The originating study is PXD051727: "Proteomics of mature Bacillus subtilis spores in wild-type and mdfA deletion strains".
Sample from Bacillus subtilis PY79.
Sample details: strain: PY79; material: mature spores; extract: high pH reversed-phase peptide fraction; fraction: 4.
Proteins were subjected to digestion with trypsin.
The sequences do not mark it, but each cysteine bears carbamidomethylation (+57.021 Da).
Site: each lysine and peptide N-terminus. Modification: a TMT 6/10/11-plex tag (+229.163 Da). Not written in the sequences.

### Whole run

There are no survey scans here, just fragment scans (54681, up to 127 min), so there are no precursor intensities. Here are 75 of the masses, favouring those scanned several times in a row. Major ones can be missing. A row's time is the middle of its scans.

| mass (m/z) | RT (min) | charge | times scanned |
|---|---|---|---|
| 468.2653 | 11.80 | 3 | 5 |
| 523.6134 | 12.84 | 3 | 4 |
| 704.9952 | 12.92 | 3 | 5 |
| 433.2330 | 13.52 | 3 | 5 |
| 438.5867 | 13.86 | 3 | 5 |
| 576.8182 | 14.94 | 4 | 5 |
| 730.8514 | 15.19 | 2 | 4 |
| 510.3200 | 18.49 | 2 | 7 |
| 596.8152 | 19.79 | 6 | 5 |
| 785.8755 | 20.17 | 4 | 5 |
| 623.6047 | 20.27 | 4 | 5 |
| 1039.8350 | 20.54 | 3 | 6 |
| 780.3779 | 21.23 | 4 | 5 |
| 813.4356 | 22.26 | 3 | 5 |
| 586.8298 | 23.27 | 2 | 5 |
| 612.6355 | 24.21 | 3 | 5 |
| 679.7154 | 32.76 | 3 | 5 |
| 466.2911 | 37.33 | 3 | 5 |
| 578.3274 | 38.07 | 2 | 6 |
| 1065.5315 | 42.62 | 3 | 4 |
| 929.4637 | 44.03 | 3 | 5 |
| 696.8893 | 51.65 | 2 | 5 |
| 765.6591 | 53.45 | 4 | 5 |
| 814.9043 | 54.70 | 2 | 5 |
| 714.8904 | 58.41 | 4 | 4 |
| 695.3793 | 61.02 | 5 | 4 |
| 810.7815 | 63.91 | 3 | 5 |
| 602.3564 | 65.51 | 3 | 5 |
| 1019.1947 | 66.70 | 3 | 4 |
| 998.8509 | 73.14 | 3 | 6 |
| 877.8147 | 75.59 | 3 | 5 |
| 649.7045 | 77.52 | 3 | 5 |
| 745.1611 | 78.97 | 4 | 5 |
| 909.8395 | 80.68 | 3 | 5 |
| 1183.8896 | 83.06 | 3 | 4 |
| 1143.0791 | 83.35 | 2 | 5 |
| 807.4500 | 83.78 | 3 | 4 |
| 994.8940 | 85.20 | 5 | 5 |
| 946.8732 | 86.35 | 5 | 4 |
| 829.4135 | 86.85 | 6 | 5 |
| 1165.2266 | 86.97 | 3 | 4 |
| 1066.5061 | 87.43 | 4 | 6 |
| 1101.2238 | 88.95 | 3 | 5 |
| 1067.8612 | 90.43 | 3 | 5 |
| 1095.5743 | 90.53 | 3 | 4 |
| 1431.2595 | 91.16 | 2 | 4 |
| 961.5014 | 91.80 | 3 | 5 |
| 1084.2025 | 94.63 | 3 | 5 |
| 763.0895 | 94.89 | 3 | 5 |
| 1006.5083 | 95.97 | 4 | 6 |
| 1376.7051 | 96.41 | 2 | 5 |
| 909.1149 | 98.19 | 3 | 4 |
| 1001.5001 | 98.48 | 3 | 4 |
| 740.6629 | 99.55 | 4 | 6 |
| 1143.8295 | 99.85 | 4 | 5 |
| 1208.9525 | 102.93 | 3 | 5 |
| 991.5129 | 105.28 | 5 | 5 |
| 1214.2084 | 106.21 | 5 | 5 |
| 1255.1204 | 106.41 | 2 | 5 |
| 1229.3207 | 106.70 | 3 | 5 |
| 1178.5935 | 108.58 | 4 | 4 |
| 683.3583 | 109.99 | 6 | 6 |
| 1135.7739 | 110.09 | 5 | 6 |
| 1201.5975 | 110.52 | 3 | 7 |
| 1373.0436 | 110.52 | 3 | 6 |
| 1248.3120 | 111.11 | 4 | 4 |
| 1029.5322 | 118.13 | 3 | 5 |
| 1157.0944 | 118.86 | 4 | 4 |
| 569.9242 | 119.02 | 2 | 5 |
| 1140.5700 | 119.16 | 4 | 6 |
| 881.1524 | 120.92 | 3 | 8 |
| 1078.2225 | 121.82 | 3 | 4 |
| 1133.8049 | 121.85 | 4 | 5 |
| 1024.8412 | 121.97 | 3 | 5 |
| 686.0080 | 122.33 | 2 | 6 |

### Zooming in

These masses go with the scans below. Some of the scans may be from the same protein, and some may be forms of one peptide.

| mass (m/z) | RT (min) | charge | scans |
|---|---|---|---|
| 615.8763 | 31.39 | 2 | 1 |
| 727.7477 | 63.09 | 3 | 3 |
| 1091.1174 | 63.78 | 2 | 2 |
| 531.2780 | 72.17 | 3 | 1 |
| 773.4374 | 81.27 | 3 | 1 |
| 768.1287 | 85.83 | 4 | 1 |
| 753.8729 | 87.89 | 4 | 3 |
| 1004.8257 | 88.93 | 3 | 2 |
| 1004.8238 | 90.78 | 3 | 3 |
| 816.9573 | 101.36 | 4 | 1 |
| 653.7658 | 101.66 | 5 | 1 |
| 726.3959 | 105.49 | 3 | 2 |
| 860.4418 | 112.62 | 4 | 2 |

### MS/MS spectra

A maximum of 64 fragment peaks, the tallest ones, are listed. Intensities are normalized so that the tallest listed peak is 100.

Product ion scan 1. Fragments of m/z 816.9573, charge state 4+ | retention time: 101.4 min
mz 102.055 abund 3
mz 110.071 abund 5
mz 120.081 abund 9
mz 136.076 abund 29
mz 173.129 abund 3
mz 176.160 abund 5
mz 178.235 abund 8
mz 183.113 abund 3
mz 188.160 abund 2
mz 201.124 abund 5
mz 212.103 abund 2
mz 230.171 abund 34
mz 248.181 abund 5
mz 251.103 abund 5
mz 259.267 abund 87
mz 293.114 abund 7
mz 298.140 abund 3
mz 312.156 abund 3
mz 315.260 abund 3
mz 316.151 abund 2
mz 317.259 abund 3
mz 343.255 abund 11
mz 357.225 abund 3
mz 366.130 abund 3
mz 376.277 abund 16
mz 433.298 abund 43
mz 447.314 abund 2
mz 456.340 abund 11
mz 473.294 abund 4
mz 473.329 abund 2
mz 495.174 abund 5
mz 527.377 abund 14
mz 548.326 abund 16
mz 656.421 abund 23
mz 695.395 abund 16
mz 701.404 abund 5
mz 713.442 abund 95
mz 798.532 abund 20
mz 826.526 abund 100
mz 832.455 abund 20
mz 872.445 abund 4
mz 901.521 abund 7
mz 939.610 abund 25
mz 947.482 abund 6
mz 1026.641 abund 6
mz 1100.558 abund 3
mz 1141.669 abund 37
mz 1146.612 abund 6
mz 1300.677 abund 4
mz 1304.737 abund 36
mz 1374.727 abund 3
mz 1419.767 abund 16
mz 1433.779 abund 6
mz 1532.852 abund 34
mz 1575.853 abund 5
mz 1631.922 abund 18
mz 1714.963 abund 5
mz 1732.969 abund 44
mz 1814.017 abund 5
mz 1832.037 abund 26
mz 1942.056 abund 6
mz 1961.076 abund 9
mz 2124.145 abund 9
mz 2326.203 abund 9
Proposed sequence: LLAEGLISDYEVTVLDKDHFDGK [99%]
Source protein: Uncharacterized protein YtbQ (ytbQ, P53560)
Peak annotations: 826.526 [b6], 713.442 [b5], 1732.969 [b14], 433.298 [y2], 1141.669 [b9], 1304.737 [b10], 1532.852 [b12], 230.171 [tag ion], 136.076 [immonium Y], 1832.037 [y12], 939.610 [b7], 656.421 [b4], 798.532 [a6], 832.455 [y5], 1631.922 [y10], 548.326 [y3], 376.277 [y1], 695.395 [y4], 1419.767 [y8], 527.377 [b3], 343.255 [b1], 456.340 [b2], 2124.145 [y14], 2326.203 [y16], 120.081 [immonium F], 1961.076 [b16], 293.114 [int. YE], 1433.779 [b11], 947.482 [y6], 1026.641 [b8], 110.071 [immonium H], 201.124 [int. IS], 495.174 [int. SDYE], 701.404 [int. LDKD], 1714.963 [b14-H2O], 1814.017 [y12-H2O], 473.294 [int. DK], 183.113 [int. IS-H2O], 298.140 [int. ISD-H2O], 315.260 [a1], 366.130 [int. SDY], 102.055 [immonium E], 173.129 [int. IS-CO], 316.151 [int. ISD]

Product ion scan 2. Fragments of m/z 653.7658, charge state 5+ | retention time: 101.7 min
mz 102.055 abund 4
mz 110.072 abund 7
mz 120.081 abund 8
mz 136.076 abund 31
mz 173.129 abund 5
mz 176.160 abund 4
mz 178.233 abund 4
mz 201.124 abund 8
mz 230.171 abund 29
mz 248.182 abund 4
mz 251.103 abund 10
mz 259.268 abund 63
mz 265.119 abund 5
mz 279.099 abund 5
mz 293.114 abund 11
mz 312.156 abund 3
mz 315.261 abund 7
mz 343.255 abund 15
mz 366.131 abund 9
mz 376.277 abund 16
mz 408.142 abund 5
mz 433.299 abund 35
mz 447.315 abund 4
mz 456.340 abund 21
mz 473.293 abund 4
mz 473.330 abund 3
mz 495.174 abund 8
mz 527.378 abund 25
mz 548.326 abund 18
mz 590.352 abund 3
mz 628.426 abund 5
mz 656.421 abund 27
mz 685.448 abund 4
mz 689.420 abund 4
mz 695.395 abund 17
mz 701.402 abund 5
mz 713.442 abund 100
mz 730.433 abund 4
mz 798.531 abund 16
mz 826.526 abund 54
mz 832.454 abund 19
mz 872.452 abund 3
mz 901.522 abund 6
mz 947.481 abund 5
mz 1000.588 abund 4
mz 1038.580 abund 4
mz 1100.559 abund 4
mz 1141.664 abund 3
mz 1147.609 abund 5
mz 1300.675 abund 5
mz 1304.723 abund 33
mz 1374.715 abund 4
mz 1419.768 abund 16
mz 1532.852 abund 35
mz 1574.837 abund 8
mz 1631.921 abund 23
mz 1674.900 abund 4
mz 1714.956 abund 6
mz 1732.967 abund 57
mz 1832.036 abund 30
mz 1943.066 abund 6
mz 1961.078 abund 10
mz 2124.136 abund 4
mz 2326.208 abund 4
The same neutral mass as scan 1, in a different charge state and at about the same time. The peaks in common include that scan's y4, y5, y6, y8, y10, y12, y14 and y16.
Proposed sequence: LLAEGLISDYEVTVLDKDHFDGK [99%]
Source protein: Uncharacterized protein YtbQ (ytbQ, P53560)
Peak annotations: 713.442 [b5], 1732.967 [b14], 826.526 [b6], 1532.852 [b12], 433.299 [y2], 1304.723 [b10], 136.076 [immonium Y], 1832.036 [y12], 230.171 [tag ion], 656.421 [b4], 527.378 [b3], 1631.921 [y10], 456.340 [b2], 832.454 [y5], 548.326 [y3], 695.395 [y4], 1419.768 [y8], 798.531 [a6], 376.277 [y1], 343.255 [b1], 293.114 [int. YE], 1961.078 [b16], 251.103 [int. DY-CO], 366.131 [int. SDY], 201.124 [int. IS], 120.081 [immonium F], 495.174 [int. SDYE], 315.261 [a1], 110.072 [immonium H], 1943.066 [b16-H2O], 1714.956 [b14-H2O], 701.402 [int. LDKD], 947.481 [y6], 265.119 [int. YE-CO], 173.129 [int. IS-CO], 628.426 [a4], 279.099 [int. DY], 408.142 [int. DYE], 2124.136 [y14], 102.055 [immonium E], 2326.208 [y16], 685.448 [a5], 473.293 [int. DK], 1141.664 [b9]

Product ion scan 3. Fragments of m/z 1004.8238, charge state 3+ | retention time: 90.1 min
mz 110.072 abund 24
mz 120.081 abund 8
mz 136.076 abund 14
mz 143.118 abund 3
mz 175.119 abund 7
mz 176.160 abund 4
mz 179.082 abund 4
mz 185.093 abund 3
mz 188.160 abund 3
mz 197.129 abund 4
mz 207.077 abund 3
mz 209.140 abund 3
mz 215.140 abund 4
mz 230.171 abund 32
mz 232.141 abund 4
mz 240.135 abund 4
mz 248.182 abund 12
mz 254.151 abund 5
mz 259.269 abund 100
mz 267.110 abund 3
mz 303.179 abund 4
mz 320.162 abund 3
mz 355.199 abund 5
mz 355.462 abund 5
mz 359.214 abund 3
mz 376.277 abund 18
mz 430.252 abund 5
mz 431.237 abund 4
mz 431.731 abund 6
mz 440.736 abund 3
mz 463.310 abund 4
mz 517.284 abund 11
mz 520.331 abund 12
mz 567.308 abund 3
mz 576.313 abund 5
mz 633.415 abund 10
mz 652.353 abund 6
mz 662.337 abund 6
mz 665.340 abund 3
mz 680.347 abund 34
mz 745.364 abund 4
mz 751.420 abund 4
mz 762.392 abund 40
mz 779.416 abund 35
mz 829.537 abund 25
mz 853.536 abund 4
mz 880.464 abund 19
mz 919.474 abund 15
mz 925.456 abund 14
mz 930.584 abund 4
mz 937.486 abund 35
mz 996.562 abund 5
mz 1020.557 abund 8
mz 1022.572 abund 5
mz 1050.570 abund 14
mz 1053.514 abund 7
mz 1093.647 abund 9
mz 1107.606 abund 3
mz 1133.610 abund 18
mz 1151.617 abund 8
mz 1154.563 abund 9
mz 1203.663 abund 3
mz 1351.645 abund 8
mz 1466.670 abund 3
Proposed sequence: EASYVTGITLFADGGM[+15.9949]TQYPSFQAGR [99%]
Source protein: Glucose 1-dehydrogenase (gdh, P12310)
Peak annotations: 762.392 [y7], 779.416 [b5], 937.486 [b7], 680.347 [b4], 230.171 [tag ion], 880.464 [b6], 1133.610 [b9-H2O], 919.474 [b7-H2O], 925.456 [y8], 1050.570 [b8], 136.076 [immonium Y], 517.284 [b3], 1154.563 [y10], 120.081 [immonium F], 1151.617 [b9], 1351.645 [y13-CH4SO], 175.119 [y1], 1053.514 [y9], 662.337 [b4-H2O], 652.353 [a4], 430.252 [b2], 1022.572 [a8], 303.179 [y3], 197.129 [int. IT-H2O], 745.364 [y7-NH3], 751.420 [a5], 215.140 [int. IT], 431.237 [y4], 232.141 [y2], 359.214 [b1], 1466.670 [y14-CH4SO], 185.093 [int. PS], 665.340 [y6]

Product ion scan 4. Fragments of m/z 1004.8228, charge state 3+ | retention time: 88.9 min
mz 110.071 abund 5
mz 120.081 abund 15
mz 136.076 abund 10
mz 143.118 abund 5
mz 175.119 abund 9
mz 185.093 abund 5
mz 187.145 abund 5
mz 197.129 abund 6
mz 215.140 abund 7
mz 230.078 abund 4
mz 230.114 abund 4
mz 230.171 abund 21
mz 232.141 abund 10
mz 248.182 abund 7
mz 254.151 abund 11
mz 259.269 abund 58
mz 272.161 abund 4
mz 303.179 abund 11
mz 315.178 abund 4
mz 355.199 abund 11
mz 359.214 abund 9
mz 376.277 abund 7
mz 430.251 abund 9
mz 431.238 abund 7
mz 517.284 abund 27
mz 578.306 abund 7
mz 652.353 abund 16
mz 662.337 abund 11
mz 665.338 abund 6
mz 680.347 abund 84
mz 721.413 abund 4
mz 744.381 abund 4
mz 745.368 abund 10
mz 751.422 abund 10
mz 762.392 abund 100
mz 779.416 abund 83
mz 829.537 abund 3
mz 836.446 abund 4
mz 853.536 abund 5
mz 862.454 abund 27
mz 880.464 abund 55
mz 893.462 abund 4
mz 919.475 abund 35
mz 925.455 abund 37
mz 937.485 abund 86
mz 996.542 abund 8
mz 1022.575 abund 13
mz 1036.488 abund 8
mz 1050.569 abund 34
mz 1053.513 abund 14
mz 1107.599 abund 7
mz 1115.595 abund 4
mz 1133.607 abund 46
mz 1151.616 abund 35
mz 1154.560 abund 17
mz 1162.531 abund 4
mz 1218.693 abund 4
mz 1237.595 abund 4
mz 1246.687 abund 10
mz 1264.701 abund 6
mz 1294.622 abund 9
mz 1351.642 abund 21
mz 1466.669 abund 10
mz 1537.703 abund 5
The same precursor as scan 3. Recurring here: scan 3's y2, y3, y4, y6, y7, y8, y9 and y10.
Proposed sequence: EASYVTGITLFADGGM[+15.9949]TQYPSFQAGR [99%]
Source protein: Glucose 1-dehydrogenase (gdh, P12310)
Peak annotations: 762.392 [y7], 937.485 [b7], 680.347 [b4], 779.416 [b5], 880.464 [b6], 1133.607 [b9-H2O], 925.455 [y8], 919.475 [b7-H2O], 1151.616 [b9], 1050.569 [b8], 517.284 [b3], 862.454 [b6-H2O], 1351.642 [y13-CH4SO], 230.171 [tag ion], 1154.560 [y10], 652.353 [a4], 120.081 [immonium F], 1053.513 [y9], 1022.575 [a8], 254.151 [int. TGI-H2O], 303.179 [y3], 662.337 [b4-H2O], 1246.687 [b10-H2O], 745.368 [y7-NH3], 232.141 [y2], 751.422 [a5], 136.076 [immonium Y], 1466.669 [y14-CH4SO], 430.251 [b2], 1294.622 [y12-CH4SO], 359.214 [b1], 175.119 [y1], 1036.488 [y9-NH3], 431.238 [y4], 215.140 [int. IT], 578.306 [y5], 665.338 [y6], 197.129 [int. IT-H2O], 1264.701 [b10], 187.145 [int. IT-CO], 1537.703 [y15-CH4SO], 185.093 [int. PS], 1237.595 [y11-CH4SO], 230.114 [int. TQ], 272.161 [int. TGI], 744.381 [y7-H2O], 230.078 [int. DGG]

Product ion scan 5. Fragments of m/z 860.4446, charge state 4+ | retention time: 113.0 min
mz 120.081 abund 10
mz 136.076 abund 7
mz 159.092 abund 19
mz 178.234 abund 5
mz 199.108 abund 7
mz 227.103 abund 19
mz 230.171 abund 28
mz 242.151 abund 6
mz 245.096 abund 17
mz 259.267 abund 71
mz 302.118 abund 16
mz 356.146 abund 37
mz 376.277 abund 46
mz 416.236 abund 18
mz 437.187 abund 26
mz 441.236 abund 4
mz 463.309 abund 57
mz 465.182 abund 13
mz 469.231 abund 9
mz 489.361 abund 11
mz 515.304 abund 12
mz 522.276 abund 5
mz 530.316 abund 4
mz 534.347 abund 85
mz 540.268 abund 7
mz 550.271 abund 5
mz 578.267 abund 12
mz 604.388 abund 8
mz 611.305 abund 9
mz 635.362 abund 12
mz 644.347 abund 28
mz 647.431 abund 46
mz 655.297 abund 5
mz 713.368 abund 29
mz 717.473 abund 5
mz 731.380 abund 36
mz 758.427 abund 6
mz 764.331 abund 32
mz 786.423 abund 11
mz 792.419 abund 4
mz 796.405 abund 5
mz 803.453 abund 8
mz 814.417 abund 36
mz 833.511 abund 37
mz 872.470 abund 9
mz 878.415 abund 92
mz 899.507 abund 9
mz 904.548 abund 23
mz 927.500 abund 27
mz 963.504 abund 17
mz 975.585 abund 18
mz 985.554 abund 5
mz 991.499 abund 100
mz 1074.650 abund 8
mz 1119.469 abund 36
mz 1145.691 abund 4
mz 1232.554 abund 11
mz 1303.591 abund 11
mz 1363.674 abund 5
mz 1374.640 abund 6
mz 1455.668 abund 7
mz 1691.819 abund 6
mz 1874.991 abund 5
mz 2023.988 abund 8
Proposed sequence: ADVESM[+15.9949]IPM[+15.9949]GYIGEPEEIAAVAAWLASK [99%]
Source protein: Glucose 1-dehydrogenase (gdh, P12310)
Peak annotations: 991.499 [b7], 878.415 [b6], 534.347 [y3], 463.309 [y2], 647.431 [y4], 376.277 [y1], 356.146 [int. EPE], 833.511 [y5], 731.380 [b5], 814.417 [b6-CH4SO], 713.368 [b5-H2O], 644.347 [b4], 230.171 [tag ion], 927.500 [y16-NH3++], 904.548 [y6], 227.103 [int. EP], 159.092 [immonium W], 975.585 [y7], 416.236 [b2], 245.096 [int. PM[+15.9949]], 963.504 [a7], 302.118 [int. PM[+15.9949]G], 465.182 [int. PM[+15.9949]GY], 578.267 [int. PM[+15.9949]GYI], 515.304 [b3], 469.231 [int. PEEI], 611.305 [int. PEEIAA], 1074.650 [y8], 136.076 [immonium Y], 540.268 [int. PEEIA], 199.108 [int. EP-CO], 1455.668 [b11], 242.151 [int. AAV], 1145.691 [y9]

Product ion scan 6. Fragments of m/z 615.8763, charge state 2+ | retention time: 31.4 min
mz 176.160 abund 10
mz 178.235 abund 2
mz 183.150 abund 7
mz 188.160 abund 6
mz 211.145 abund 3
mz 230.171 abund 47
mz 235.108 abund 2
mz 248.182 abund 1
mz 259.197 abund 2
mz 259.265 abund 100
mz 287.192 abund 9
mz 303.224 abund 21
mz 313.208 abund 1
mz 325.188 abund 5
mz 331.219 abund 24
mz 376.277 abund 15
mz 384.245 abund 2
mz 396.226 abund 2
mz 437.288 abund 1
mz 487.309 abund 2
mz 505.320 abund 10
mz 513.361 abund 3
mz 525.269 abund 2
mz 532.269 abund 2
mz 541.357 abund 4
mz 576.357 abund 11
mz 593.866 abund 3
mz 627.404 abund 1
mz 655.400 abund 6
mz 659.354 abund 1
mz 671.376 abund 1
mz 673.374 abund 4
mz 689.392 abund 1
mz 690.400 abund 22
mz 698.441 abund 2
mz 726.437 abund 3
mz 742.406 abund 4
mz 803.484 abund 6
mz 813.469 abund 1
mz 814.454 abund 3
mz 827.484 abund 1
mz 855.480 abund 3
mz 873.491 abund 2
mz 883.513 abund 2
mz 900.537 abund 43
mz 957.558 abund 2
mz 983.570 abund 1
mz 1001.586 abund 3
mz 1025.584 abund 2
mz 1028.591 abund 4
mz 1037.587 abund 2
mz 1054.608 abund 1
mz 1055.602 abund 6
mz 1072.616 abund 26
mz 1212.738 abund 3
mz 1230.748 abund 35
Proposed sequence: TPINAEK [99%]
Source protein: Glucose 1-dehydrogenase (gdh, P12310)
Peak annotations: 230.171 [tag ion], 900.537 [y6], 1230.748 [precursor], 331.219 [b1], 690.400 [y4], 303.224 [a1], 376.277 [y1], 576.357 [y3], 505.320 [y2], 655.400 [b4], 803.484 [y5], 325.188 [int. PIN], 541.357 [b3], 673.374 [y4-NH3], 513.361 [a3], 855.480 [b6], 726.437 [b5], 883.513 [y6-NH3], 396.226 [int. PINA], 487.309 [y2-H2O], 525.269 [int. PINAE], 698.441 [a5], 827.484 [a6], 627.404 [a4]

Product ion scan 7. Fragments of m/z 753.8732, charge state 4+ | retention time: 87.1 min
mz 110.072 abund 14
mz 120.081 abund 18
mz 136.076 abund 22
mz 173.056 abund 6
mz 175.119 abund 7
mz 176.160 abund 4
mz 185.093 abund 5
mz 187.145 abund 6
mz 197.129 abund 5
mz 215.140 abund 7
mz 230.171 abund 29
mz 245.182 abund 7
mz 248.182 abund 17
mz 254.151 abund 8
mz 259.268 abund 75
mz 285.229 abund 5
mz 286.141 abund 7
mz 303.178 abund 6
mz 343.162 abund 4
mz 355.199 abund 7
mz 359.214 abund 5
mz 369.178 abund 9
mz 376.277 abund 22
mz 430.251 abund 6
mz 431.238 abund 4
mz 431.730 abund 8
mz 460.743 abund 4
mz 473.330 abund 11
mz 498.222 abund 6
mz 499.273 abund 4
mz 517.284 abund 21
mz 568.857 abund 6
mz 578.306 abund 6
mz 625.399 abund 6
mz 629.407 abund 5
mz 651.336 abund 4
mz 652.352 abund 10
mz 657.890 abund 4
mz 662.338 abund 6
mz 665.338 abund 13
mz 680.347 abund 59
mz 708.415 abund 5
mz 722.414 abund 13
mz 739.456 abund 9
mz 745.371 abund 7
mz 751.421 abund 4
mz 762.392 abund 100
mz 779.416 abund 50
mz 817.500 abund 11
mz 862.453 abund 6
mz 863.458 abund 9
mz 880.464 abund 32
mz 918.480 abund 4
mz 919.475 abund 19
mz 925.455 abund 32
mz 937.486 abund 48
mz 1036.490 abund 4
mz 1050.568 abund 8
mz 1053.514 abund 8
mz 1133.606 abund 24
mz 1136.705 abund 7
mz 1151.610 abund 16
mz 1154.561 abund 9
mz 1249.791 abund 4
Same neutral mass as scan 3, at another charge, but 3 min earlier. The peaks in common include that scan's y1, y3, y4, y6, y7, y8, y9 and y10.
Proposed sequence: EASYVTGITLFADGGM[+15.9949]TQYPSFQAGR [99%]
Source protein: Glucose 1-dehydrogenase (gdh, P12310)
Peak annotations: 762.392 [y7], 680.347 [b4], 779.416 [b5], 937.486 [b7], 925.455 [y8], 880.464 [b6], 230.171 [tag ion], 1133.606 [b9-H2O], 136.076 [immonium Y], 517.284 [b3], 919.475 [b7-H2O], 120.081 [immonium F], 1151.610 [b9], 665.338 [y6], 652.352 [a4], 1154.561 [y10], 1053.514 [y9], 1050.568 [b8], 175.119 [y1], 215.140 [int. IT], 745.371 [y7-NH3], 173.056 [int. DG], 187.145 [int. IT-CO], 303.178 [y3], 578.306 [y5], 662.338 [b4-H2O], 862.453 [b6-H2O], 430.251 [b2], 197.129 [int. IT-H2O], 359.214 [b1], 185.093 [int. PS], 1036.490 [y9-NH3], 751.421 [a5], 499.273 [b3-H2O], 431.238 [y4]

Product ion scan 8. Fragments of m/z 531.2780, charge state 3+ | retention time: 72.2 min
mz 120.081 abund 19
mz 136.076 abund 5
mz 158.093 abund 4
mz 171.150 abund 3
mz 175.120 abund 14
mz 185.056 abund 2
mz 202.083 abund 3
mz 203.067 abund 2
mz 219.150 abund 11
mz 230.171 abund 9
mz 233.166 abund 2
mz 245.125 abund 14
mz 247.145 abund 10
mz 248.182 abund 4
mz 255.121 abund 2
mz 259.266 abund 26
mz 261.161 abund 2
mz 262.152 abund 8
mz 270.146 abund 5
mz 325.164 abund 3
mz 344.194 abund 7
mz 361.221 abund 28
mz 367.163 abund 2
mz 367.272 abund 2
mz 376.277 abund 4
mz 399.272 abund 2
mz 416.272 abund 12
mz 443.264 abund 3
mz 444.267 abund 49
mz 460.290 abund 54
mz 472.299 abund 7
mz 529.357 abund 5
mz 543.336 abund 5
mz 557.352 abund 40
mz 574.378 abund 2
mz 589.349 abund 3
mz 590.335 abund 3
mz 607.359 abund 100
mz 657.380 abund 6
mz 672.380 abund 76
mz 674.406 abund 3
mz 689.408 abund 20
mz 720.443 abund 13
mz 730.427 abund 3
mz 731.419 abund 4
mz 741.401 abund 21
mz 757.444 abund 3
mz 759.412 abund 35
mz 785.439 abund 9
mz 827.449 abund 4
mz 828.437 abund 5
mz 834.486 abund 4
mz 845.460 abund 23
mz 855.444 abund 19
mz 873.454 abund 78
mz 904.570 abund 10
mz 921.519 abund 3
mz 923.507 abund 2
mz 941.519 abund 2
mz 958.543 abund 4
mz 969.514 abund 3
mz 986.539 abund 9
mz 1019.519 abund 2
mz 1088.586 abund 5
Proposed sequence: no confident match

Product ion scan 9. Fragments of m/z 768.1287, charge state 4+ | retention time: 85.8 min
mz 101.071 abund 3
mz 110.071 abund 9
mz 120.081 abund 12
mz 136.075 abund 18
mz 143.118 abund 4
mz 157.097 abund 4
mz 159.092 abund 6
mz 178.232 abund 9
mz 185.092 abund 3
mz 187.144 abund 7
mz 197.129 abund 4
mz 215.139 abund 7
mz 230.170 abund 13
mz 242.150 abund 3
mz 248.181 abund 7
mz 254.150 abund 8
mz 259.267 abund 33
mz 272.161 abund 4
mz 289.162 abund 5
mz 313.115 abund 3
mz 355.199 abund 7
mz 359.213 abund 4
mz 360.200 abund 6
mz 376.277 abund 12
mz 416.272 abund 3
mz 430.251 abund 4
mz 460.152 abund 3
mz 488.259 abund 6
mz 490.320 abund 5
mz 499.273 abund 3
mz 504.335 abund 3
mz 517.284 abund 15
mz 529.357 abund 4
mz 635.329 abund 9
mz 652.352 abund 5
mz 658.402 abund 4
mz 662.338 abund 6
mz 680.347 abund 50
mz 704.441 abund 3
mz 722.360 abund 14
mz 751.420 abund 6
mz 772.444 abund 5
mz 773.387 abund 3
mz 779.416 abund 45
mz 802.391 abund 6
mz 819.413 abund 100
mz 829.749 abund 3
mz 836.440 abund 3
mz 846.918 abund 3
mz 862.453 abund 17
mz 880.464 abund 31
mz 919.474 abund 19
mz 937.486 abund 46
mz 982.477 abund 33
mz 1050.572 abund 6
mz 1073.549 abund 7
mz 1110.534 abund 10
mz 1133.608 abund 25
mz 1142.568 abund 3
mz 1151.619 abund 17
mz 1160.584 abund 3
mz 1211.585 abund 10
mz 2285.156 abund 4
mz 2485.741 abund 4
Relative to scan 7, the neutral mass is about 57.02 Da heavier. Recurring here: that scan's b2, b3, b4, b5, b6, b7, b8 and b9. Moved by the same mass: that scan's y3 to 360.200 (y4 here), y4 to 488.259 (y5 here), y5 to 635.329 (y6 here), y6 to 722.360 (y7 here), y7 to 819.413 (y8 here).
Proposed sequence: EASYVTGITLFADGGM[+15.9949]TQYPSFQAGRG [99%]
Source protein: Glucose 1-dehydrogenase (gdh, P12310)
Peak annotations: 819.413 [y8], 680.347 [b4], 937.486 [b7], 779.416 [b5], 982.477 [y9], 880.464 [b6], 1133.608 [b9-H2O], 919.474 [b7-H2O], 136.075 [immonium Y], 862.453 [b6-H2O], 1151.619 [b9], 517.284 [b3], 722.360 [y7], 230.170 [tag ion], 120.081 [immonium F], 1211.585 [y11], 1110.534 [y10], 635.329 [y6], 254.150 [int. TGI-H2O], 215.139 [int. IT], 187.144 [int. IT-CO], 751.420 [a5], 360.200 [y4], 802.391 [y8-NH3], 1050.572 [b8], 662.338 [b4-H2O], 488.259 [y5], 289.162 [y3], 652.352 [a4], 157.097 [int. PS-CO], 197.129 [int. IT-H2O], 430.251 [b2], 272.161 [int. TGI], 359.213 [b1], 185.092 [int. PS], 499.273 [b3-H2O], 101.071 [immonium Q]

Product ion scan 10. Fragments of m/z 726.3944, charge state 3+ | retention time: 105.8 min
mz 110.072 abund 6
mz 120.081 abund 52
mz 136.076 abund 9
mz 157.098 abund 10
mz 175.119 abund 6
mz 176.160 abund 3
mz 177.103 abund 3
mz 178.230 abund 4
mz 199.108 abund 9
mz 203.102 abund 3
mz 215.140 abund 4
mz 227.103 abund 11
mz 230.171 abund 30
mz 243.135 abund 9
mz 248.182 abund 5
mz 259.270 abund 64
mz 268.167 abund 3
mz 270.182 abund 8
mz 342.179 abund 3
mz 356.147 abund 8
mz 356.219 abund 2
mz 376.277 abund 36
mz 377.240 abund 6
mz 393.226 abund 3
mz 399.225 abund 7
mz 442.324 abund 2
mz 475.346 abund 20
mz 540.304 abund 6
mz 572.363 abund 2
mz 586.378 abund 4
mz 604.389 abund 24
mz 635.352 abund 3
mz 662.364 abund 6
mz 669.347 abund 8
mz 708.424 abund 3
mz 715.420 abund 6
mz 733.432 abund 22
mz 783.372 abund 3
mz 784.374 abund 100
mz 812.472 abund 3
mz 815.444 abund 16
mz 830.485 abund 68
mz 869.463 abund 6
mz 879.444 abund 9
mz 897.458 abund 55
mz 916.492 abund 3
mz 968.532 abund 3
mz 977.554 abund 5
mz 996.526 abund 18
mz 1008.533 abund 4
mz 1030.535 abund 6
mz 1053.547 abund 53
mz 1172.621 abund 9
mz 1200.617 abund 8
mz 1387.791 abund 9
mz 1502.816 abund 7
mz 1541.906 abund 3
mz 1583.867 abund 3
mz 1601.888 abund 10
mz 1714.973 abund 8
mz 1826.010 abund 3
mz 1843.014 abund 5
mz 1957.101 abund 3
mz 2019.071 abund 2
Proposed sequence: FYEDIVGFFPEEVK [99%]
Source protein: Uncharacterized protein YydD (yydD, Q45598)
Peak annotations: 784.374 [b4], 830.485 [y5], 897.458 [b5], 1053.547 [b7], 120.081 [immonium F], 376.277 [y1], 230.171 [tag ion], 604.389 [y3], 733.432 [y4], 475.346 [y2], 996.526 [b6], 227.103 [int. PE], 157.098 [int. VG], 1172.621 [a8], 199.108 [int. PE-CO], 879.444 [b5-H2O], 136.076 [immonium Y], 1200.617 [b8], 356.147 [int. PEE], 669.347 [b3], 270.182 [int. IVG], 377.240 [b1], 869.463 [a5], 540.304 [b2], 715.420 [y4-H2O], 977.554 [y6], 586.378 [y3-H2O], 812.472 [y5-H2O], 968.532 [a6]

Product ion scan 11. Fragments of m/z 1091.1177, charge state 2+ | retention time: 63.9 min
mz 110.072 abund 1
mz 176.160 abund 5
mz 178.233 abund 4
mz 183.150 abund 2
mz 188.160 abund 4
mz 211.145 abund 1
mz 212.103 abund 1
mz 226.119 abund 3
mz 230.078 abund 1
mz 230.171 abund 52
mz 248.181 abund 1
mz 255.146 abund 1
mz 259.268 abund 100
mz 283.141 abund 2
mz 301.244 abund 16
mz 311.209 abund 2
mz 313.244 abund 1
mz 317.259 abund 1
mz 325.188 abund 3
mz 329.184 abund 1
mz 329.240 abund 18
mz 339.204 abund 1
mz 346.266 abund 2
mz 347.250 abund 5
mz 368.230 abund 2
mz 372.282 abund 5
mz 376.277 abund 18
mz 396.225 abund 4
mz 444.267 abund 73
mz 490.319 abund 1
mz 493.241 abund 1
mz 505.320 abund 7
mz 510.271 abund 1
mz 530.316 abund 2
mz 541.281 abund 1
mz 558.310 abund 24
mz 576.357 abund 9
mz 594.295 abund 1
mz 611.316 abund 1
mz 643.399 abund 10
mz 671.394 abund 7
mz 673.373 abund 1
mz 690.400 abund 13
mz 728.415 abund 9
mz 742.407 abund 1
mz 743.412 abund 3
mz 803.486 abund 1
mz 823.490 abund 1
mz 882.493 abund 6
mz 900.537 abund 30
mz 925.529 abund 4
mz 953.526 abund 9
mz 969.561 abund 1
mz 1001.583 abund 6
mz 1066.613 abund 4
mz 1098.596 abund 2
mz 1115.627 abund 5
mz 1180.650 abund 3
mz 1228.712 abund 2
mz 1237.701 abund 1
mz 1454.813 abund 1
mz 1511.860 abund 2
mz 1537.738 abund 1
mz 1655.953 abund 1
Compared with scan 6, the neutral mass is about 950.48 Da heavier. Recurring here: that scan's y1, y2, y3, y4, y5 and y6.
Proposed sequence: VN[+0.9840]NIGPGAINTPINAEK [98%]
Source protein: Glucose 1-dehydrogenase (gdh, P12310)
Peak annotations: 444.267 [b2], 230.171 [tag ion], 900.537 [y6], 558.310 [b3], 329.240 [b1], 376.277 [y1], 301.244 [a1], 690.400 [y4], 643.399 [a4], 728.415 [b5], 576.357 [y3], 953.526 [b8], 505.320 [y2], 671.394 [b4], 1001.583 [y7], 882.493 [b7], 1115.627 [y8], 396.225 [int. PINA], 925.529 [a8], 1066.613 [b9], 325.188 [int. PIN], 1180.650 [b10], 226.119 [int. PGA], 283.141 [int. GPGA], 530.316 [a3], 1098.596 [y8-NH3], 1228.712 [y9], 183.150 [int. PI-CO], 230.078 [int. N[+0.9840]N], 541.281 [b3-NH3], 329.184 [int. INT], 212.103 [int. GPG], 339.204 [int. PGAI], 803.486 [y5], 211.145 [int. PI], 673.373 [y4-NH3]

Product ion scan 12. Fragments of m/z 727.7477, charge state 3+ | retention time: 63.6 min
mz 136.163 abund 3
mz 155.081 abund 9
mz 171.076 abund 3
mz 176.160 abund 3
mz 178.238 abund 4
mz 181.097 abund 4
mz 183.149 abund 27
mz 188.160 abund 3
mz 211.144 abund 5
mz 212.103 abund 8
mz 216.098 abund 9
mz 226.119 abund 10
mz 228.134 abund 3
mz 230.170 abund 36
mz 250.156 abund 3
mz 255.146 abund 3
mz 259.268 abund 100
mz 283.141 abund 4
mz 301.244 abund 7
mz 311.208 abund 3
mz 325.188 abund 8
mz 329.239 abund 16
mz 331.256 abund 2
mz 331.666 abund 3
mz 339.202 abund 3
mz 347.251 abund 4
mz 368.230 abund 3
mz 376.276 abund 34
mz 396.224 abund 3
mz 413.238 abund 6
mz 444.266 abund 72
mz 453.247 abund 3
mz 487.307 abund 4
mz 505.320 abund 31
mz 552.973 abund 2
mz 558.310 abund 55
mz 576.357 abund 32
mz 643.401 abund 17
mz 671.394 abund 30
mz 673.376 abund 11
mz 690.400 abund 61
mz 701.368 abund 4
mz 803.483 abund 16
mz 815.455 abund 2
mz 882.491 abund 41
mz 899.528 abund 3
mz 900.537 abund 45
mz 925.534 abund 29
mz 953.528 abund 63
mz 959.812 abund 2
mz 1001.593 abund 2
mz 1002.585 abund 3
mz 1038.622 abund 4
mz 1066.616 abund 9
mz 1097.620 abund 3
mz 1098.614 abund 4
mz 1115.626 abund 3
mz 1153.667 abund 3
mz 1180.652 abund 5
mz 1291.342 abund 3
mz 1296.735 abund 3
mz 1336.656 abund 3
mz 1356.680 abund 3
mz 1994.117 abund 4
Same neutral mass as scan 11, in a different charge state and at about the same time. The peaks in common include that scan's y1, y2, y3, y4, y5, y6, y7 and y8.
Proposed sequence: VN[+0.9840]NIGPGAINTPINAEK [95%]
Source protein: Glucose 1-dehydrogenase (gdh, P12310)
Peak annotations: 444.266 [b2], 953.528 [b8], 690.400 [y4], 558.310 [b3], 900.537 [y6], 882.491 [b7], 230.170 [tag ion], 376.276 [y1], 576.357 [y3], 505.320 [y2], 671.394 [b4], 925.534 [a8], 183.149 [int. PI-CO], 643.401 [a4], 329.239 [b1], 803.483 [y5], 673.376 [y4-NH3], 226.119 [int. PGA], 216.098 [int. NT], 1066.616 [b9], 155.081 [int. GP], 212.103 [int. GPG], 325.188 [int. PIN], 301.244 [a1], 211.144 [int. PI], 1180.652 [b10], 1038.622 [a9], 283.141 [int. GPGA], 487.307 [y2-H2O], 1098.614 [y8-H2O isotope], 396.224 [int. PINA], 1097.620 [y8-H2O], 1115.626 [y8], 228.134 [int. NI], 453.247 [int. PGAIN], 339.202 [int. PGAI], 1001.593 [y7]

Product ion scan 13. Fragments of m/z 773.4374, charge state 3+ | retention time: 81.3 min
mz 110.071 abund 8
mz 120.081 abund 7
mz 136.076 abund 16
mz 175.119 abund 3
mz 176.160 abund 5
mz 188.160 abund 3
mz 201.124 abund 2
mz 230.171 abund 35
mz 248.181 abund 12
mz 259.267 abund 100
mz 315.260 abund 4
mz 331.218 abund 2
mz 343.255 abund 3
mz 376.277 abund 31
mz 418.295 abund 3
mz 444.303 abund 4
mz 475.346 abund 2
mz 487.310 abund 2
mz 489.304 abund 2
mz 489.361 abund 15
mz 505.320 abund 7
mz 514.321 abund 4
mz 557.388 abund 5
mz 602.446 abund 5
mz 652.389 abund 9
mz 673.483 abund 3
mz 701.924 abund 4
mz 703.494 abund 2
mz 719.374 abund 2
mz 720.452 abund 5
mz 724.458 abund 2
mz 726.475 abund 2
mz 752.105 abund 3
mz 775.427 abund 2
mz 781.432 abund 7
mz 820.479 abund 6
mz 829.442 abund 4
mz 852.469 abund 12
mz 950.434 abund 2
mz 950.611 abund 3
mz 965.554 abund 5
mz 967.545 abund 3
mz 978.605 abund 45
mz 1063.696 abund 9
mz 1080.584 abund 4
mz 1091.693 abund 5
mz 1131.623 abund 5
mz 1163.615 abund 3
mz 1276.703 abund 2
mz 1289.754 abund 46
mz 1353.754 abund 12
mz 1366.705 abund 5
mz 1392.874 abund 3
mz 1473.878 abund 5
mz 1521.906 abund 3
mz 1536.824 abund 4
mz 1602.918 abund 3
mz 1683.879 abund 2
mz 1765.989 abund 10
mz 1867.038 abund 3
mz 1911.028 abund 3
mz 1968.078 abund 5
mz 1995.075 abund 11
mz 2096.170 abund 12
Proposed sequence: IKYDIM[+15.9949]DIAEFEK [99%]
Source protein: Uncharacterized protein YtbQ (ytbQ, P53560)
Peak annotations: 1289.754 [b7-CH4SO], 978.605 [b4], 230.171 [tag ion], 376.277 [y1], 136.076 [immonium Y], 1353.754 [b7], 852.469 [y5], 1063.696 [a5], 652.389 [y3], 505.320 [y2], 781.432 [y4], 120.081 [immonium F], 965.554 [y6], 1473.878 [b9-CH4SO], 1091.693 [b5], 315.260 [a1], 1080.584 [y7], 752.105 [precursor-CH4SO+++], 1602.918 [b10-CH4SO], 950.611 [a4], 1163.615 [y8-CH4SO], 343.255 [b1], 1276.703 [y9-CH4SO], 487.310 [y2-H2O]

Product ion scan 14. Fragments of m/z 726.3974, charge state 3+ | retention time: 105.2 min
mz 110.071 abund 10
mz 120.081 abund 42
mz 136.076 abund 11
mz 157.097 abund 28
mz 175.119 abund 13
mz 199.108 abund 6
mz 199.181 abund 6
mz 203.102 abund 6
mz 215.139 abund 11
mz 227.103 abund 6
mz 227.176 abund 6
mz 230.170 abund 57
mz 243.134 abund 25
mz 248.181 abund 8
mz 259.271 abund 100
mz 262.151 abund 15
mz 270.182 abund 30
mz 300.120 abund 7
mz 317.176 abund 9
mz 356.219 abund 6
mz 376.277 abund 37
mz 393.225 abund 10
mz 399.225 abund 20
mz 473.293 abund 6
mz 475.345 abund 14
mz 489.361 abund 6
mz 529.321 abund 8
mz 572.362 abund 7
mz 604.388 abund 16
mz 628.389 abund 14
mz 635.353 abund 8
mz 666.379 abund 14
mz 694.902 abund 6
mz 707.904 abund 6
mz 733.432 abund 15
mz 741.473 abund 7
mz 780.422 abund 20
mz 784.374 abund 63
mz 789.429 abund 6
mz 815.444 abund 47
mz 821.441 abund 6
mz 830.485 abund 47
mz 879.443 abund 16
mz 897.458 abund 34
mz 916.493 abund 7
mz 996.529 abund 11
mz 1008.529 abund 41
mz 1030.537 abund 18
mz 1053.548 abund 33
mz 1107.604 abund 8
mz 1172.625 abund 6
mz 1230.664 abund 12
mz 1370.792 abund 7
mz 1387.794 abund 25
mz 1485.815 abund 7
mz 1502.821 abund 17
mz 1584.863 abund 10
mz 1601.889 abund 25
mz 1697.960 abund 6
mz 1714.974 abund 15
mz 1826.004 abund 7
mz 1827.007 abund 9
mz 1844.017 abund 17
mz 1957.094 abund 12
The same precursor as scan 10. Recurring here: that scan's b5, b6, b7, y1, y2, y3, y4 and y5.
Proposed sequence: FYEDIVGFFPEEVK [90%]
Source protein: Uncharacterized protein YydD (yydD, Q45598)
Peak annotations: 784.374 [b4], 230.170 [tag ion], 830.485 [y5], 120.081 [immonium F], 376.277 [y1], 897.458 [b5], 1053.548 [b7], 270.182 [int. IVG], 604.388 [y3], 879.443 [b5-H2O], 733.432 [y4], 475.345 [y2], 996.529 [b6], 136.076 [immonium Y], 1107.604 [y7-NH3]

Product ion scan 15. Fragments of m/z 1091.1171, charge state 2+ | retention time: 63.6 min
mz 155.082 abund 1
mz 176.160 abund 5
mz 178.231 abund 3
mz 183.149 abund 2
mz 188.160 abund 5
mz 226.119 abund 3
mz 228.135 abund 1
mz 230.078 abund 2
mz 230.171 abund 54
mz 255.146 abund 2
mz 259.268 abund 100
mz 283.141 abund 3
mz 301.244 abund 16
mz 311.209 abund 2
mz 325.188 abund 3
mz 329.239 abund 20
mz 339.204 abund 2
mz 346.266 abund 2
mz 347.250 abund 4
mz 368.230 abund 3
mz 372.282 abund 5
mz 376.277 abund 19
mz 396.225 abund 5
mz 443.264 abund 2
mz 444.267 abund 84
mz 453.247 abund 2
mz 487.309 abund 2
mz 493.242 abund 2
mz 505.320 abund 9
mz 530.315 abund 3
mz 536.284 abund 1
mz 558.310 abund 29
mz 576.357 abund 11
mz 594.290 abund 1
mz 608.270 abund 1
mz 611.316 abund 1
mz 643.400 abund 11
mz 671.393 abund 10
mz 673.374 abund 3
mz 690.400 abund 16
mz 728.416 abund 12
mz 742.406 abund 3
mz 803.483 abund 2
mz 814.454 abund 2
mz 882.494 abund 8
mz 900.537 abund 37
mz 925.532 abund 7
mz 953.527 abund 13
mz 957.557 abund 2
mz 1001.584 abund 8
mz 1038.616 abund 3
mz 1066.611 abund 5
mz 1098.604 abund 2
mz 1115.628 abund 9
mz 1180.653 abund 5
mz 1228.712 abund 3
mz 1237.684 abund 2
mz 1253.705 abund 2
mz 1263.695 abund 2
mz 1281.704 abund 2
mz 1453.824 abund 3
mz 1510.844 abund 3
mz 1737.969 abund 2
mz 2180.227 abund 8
Same precursor as scan 11 and at about the same time. Recurring here: scan 11's y2, y3, y4, y5, y6, y7, y8 and y9.
Proposed sequence: VN[+0.9840]NIGPGAINTPINAEK [99%]
Source protein: Glucose 1-dehydrogenase (gdh, P12310)
Peak annotations: 444.267 [b2], 230.171 [tag ion], 900.537 [y6], 558.310 [b3], 329.239 [b1], 376.277 [y1], 301.244 [a1], 690.400 [y4], 953.527 [b8], 728.416 [b5], 576.357 [y3], 643.400 [a4], 671.393 [b4], 505.320 [y2], 1115.628 [y8], 882.494 [b7], 1001.584 [y7], 925.532 [a8], 1066.611 [b9], 1180.653 [b10], 396.225 [int. PINA], 1228.712 [y9], 1510.844 [y13], 325.188 [int. PIN], 226.119 [int. PGA], 1038.616 [a9], 673.374 [y4-NH3], 283.141 [int. GPGA], 530.315 [a3], 1453.824 [y12], 1098.604 [y8-NH3], 1281.704 [b11], 1253.705 [a11], 487.309 [y2-H2O], 453.247 [int. PGAIN], 1263.695 [b11-H2O], 339.204 [int. PGAI], 803.483 [y5], 230.078 [int. N[+0.9840]N], 1737.969 [y15], 155.082 [int. GP], 228.135 [int. NI]

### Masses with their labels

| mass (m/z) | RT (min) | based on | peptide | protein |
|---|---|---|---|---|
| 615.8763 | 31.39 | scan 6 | TPINAEK | gdh |
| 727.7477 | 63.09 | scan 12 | VN[+0.9840]NIGPGAINTPINAEK | gdh |
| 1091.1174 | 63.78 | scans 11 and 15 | VN[+0.9840]NIGPGAINTPINAEK | gdh |
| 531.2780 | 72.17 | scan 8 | no label | - |
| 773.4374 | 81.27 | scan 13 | IKYDIM[+15.9949]DIAEFEK | ytbQ |
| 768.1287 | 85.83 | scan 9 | EASYVTGITLFADGGM[+15.9949]TQYPSFQAGRG | gdh |
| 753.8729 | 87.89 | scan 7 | EASYVTGITLFADGGM[+15.9949]TQYPSFQAGR | gdh |
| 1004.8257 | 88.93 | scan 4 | EASYVTGITLFADGGM[+15.9949]TQYPSFQAGR | gdh |
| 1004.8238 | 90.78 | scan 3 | EASYVTGITLFADGGM[+15.9949]TQYPSFQAGR | gdh |
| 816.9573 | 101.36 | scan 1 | LLAEGLISDYEVTVLDKDHFDGK | ytbQ |
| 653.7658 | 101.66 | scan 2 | LLAEGLISDYEVTVLDKDHFDGK | ytbQ |
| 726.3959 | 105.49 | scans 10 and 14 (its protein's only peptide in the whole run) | FYEDIVGFFPEEVK | yydD (rests on one peptide) |
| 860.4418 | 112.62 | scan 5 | ADVESM[+15.9949]IPM[+15.9949]GYIGEPEEIAAVAAWLASK | gdh |

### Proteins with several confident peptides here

- Scans 1, 2 and 13: 2 peptides of Uncharacterized protein YtbQ (ytbQ, P53560). These scans cover residues 16-38 and 71-83 of its 253 residues.
- Scans 3, 4, 5, 6, 7, 9, 11, 12 and 15: 5 peptides of Glucose 1-dehydrogenase (gdh, P12310). These scans cover residues 183-199 and 207-261 of its 261 residues.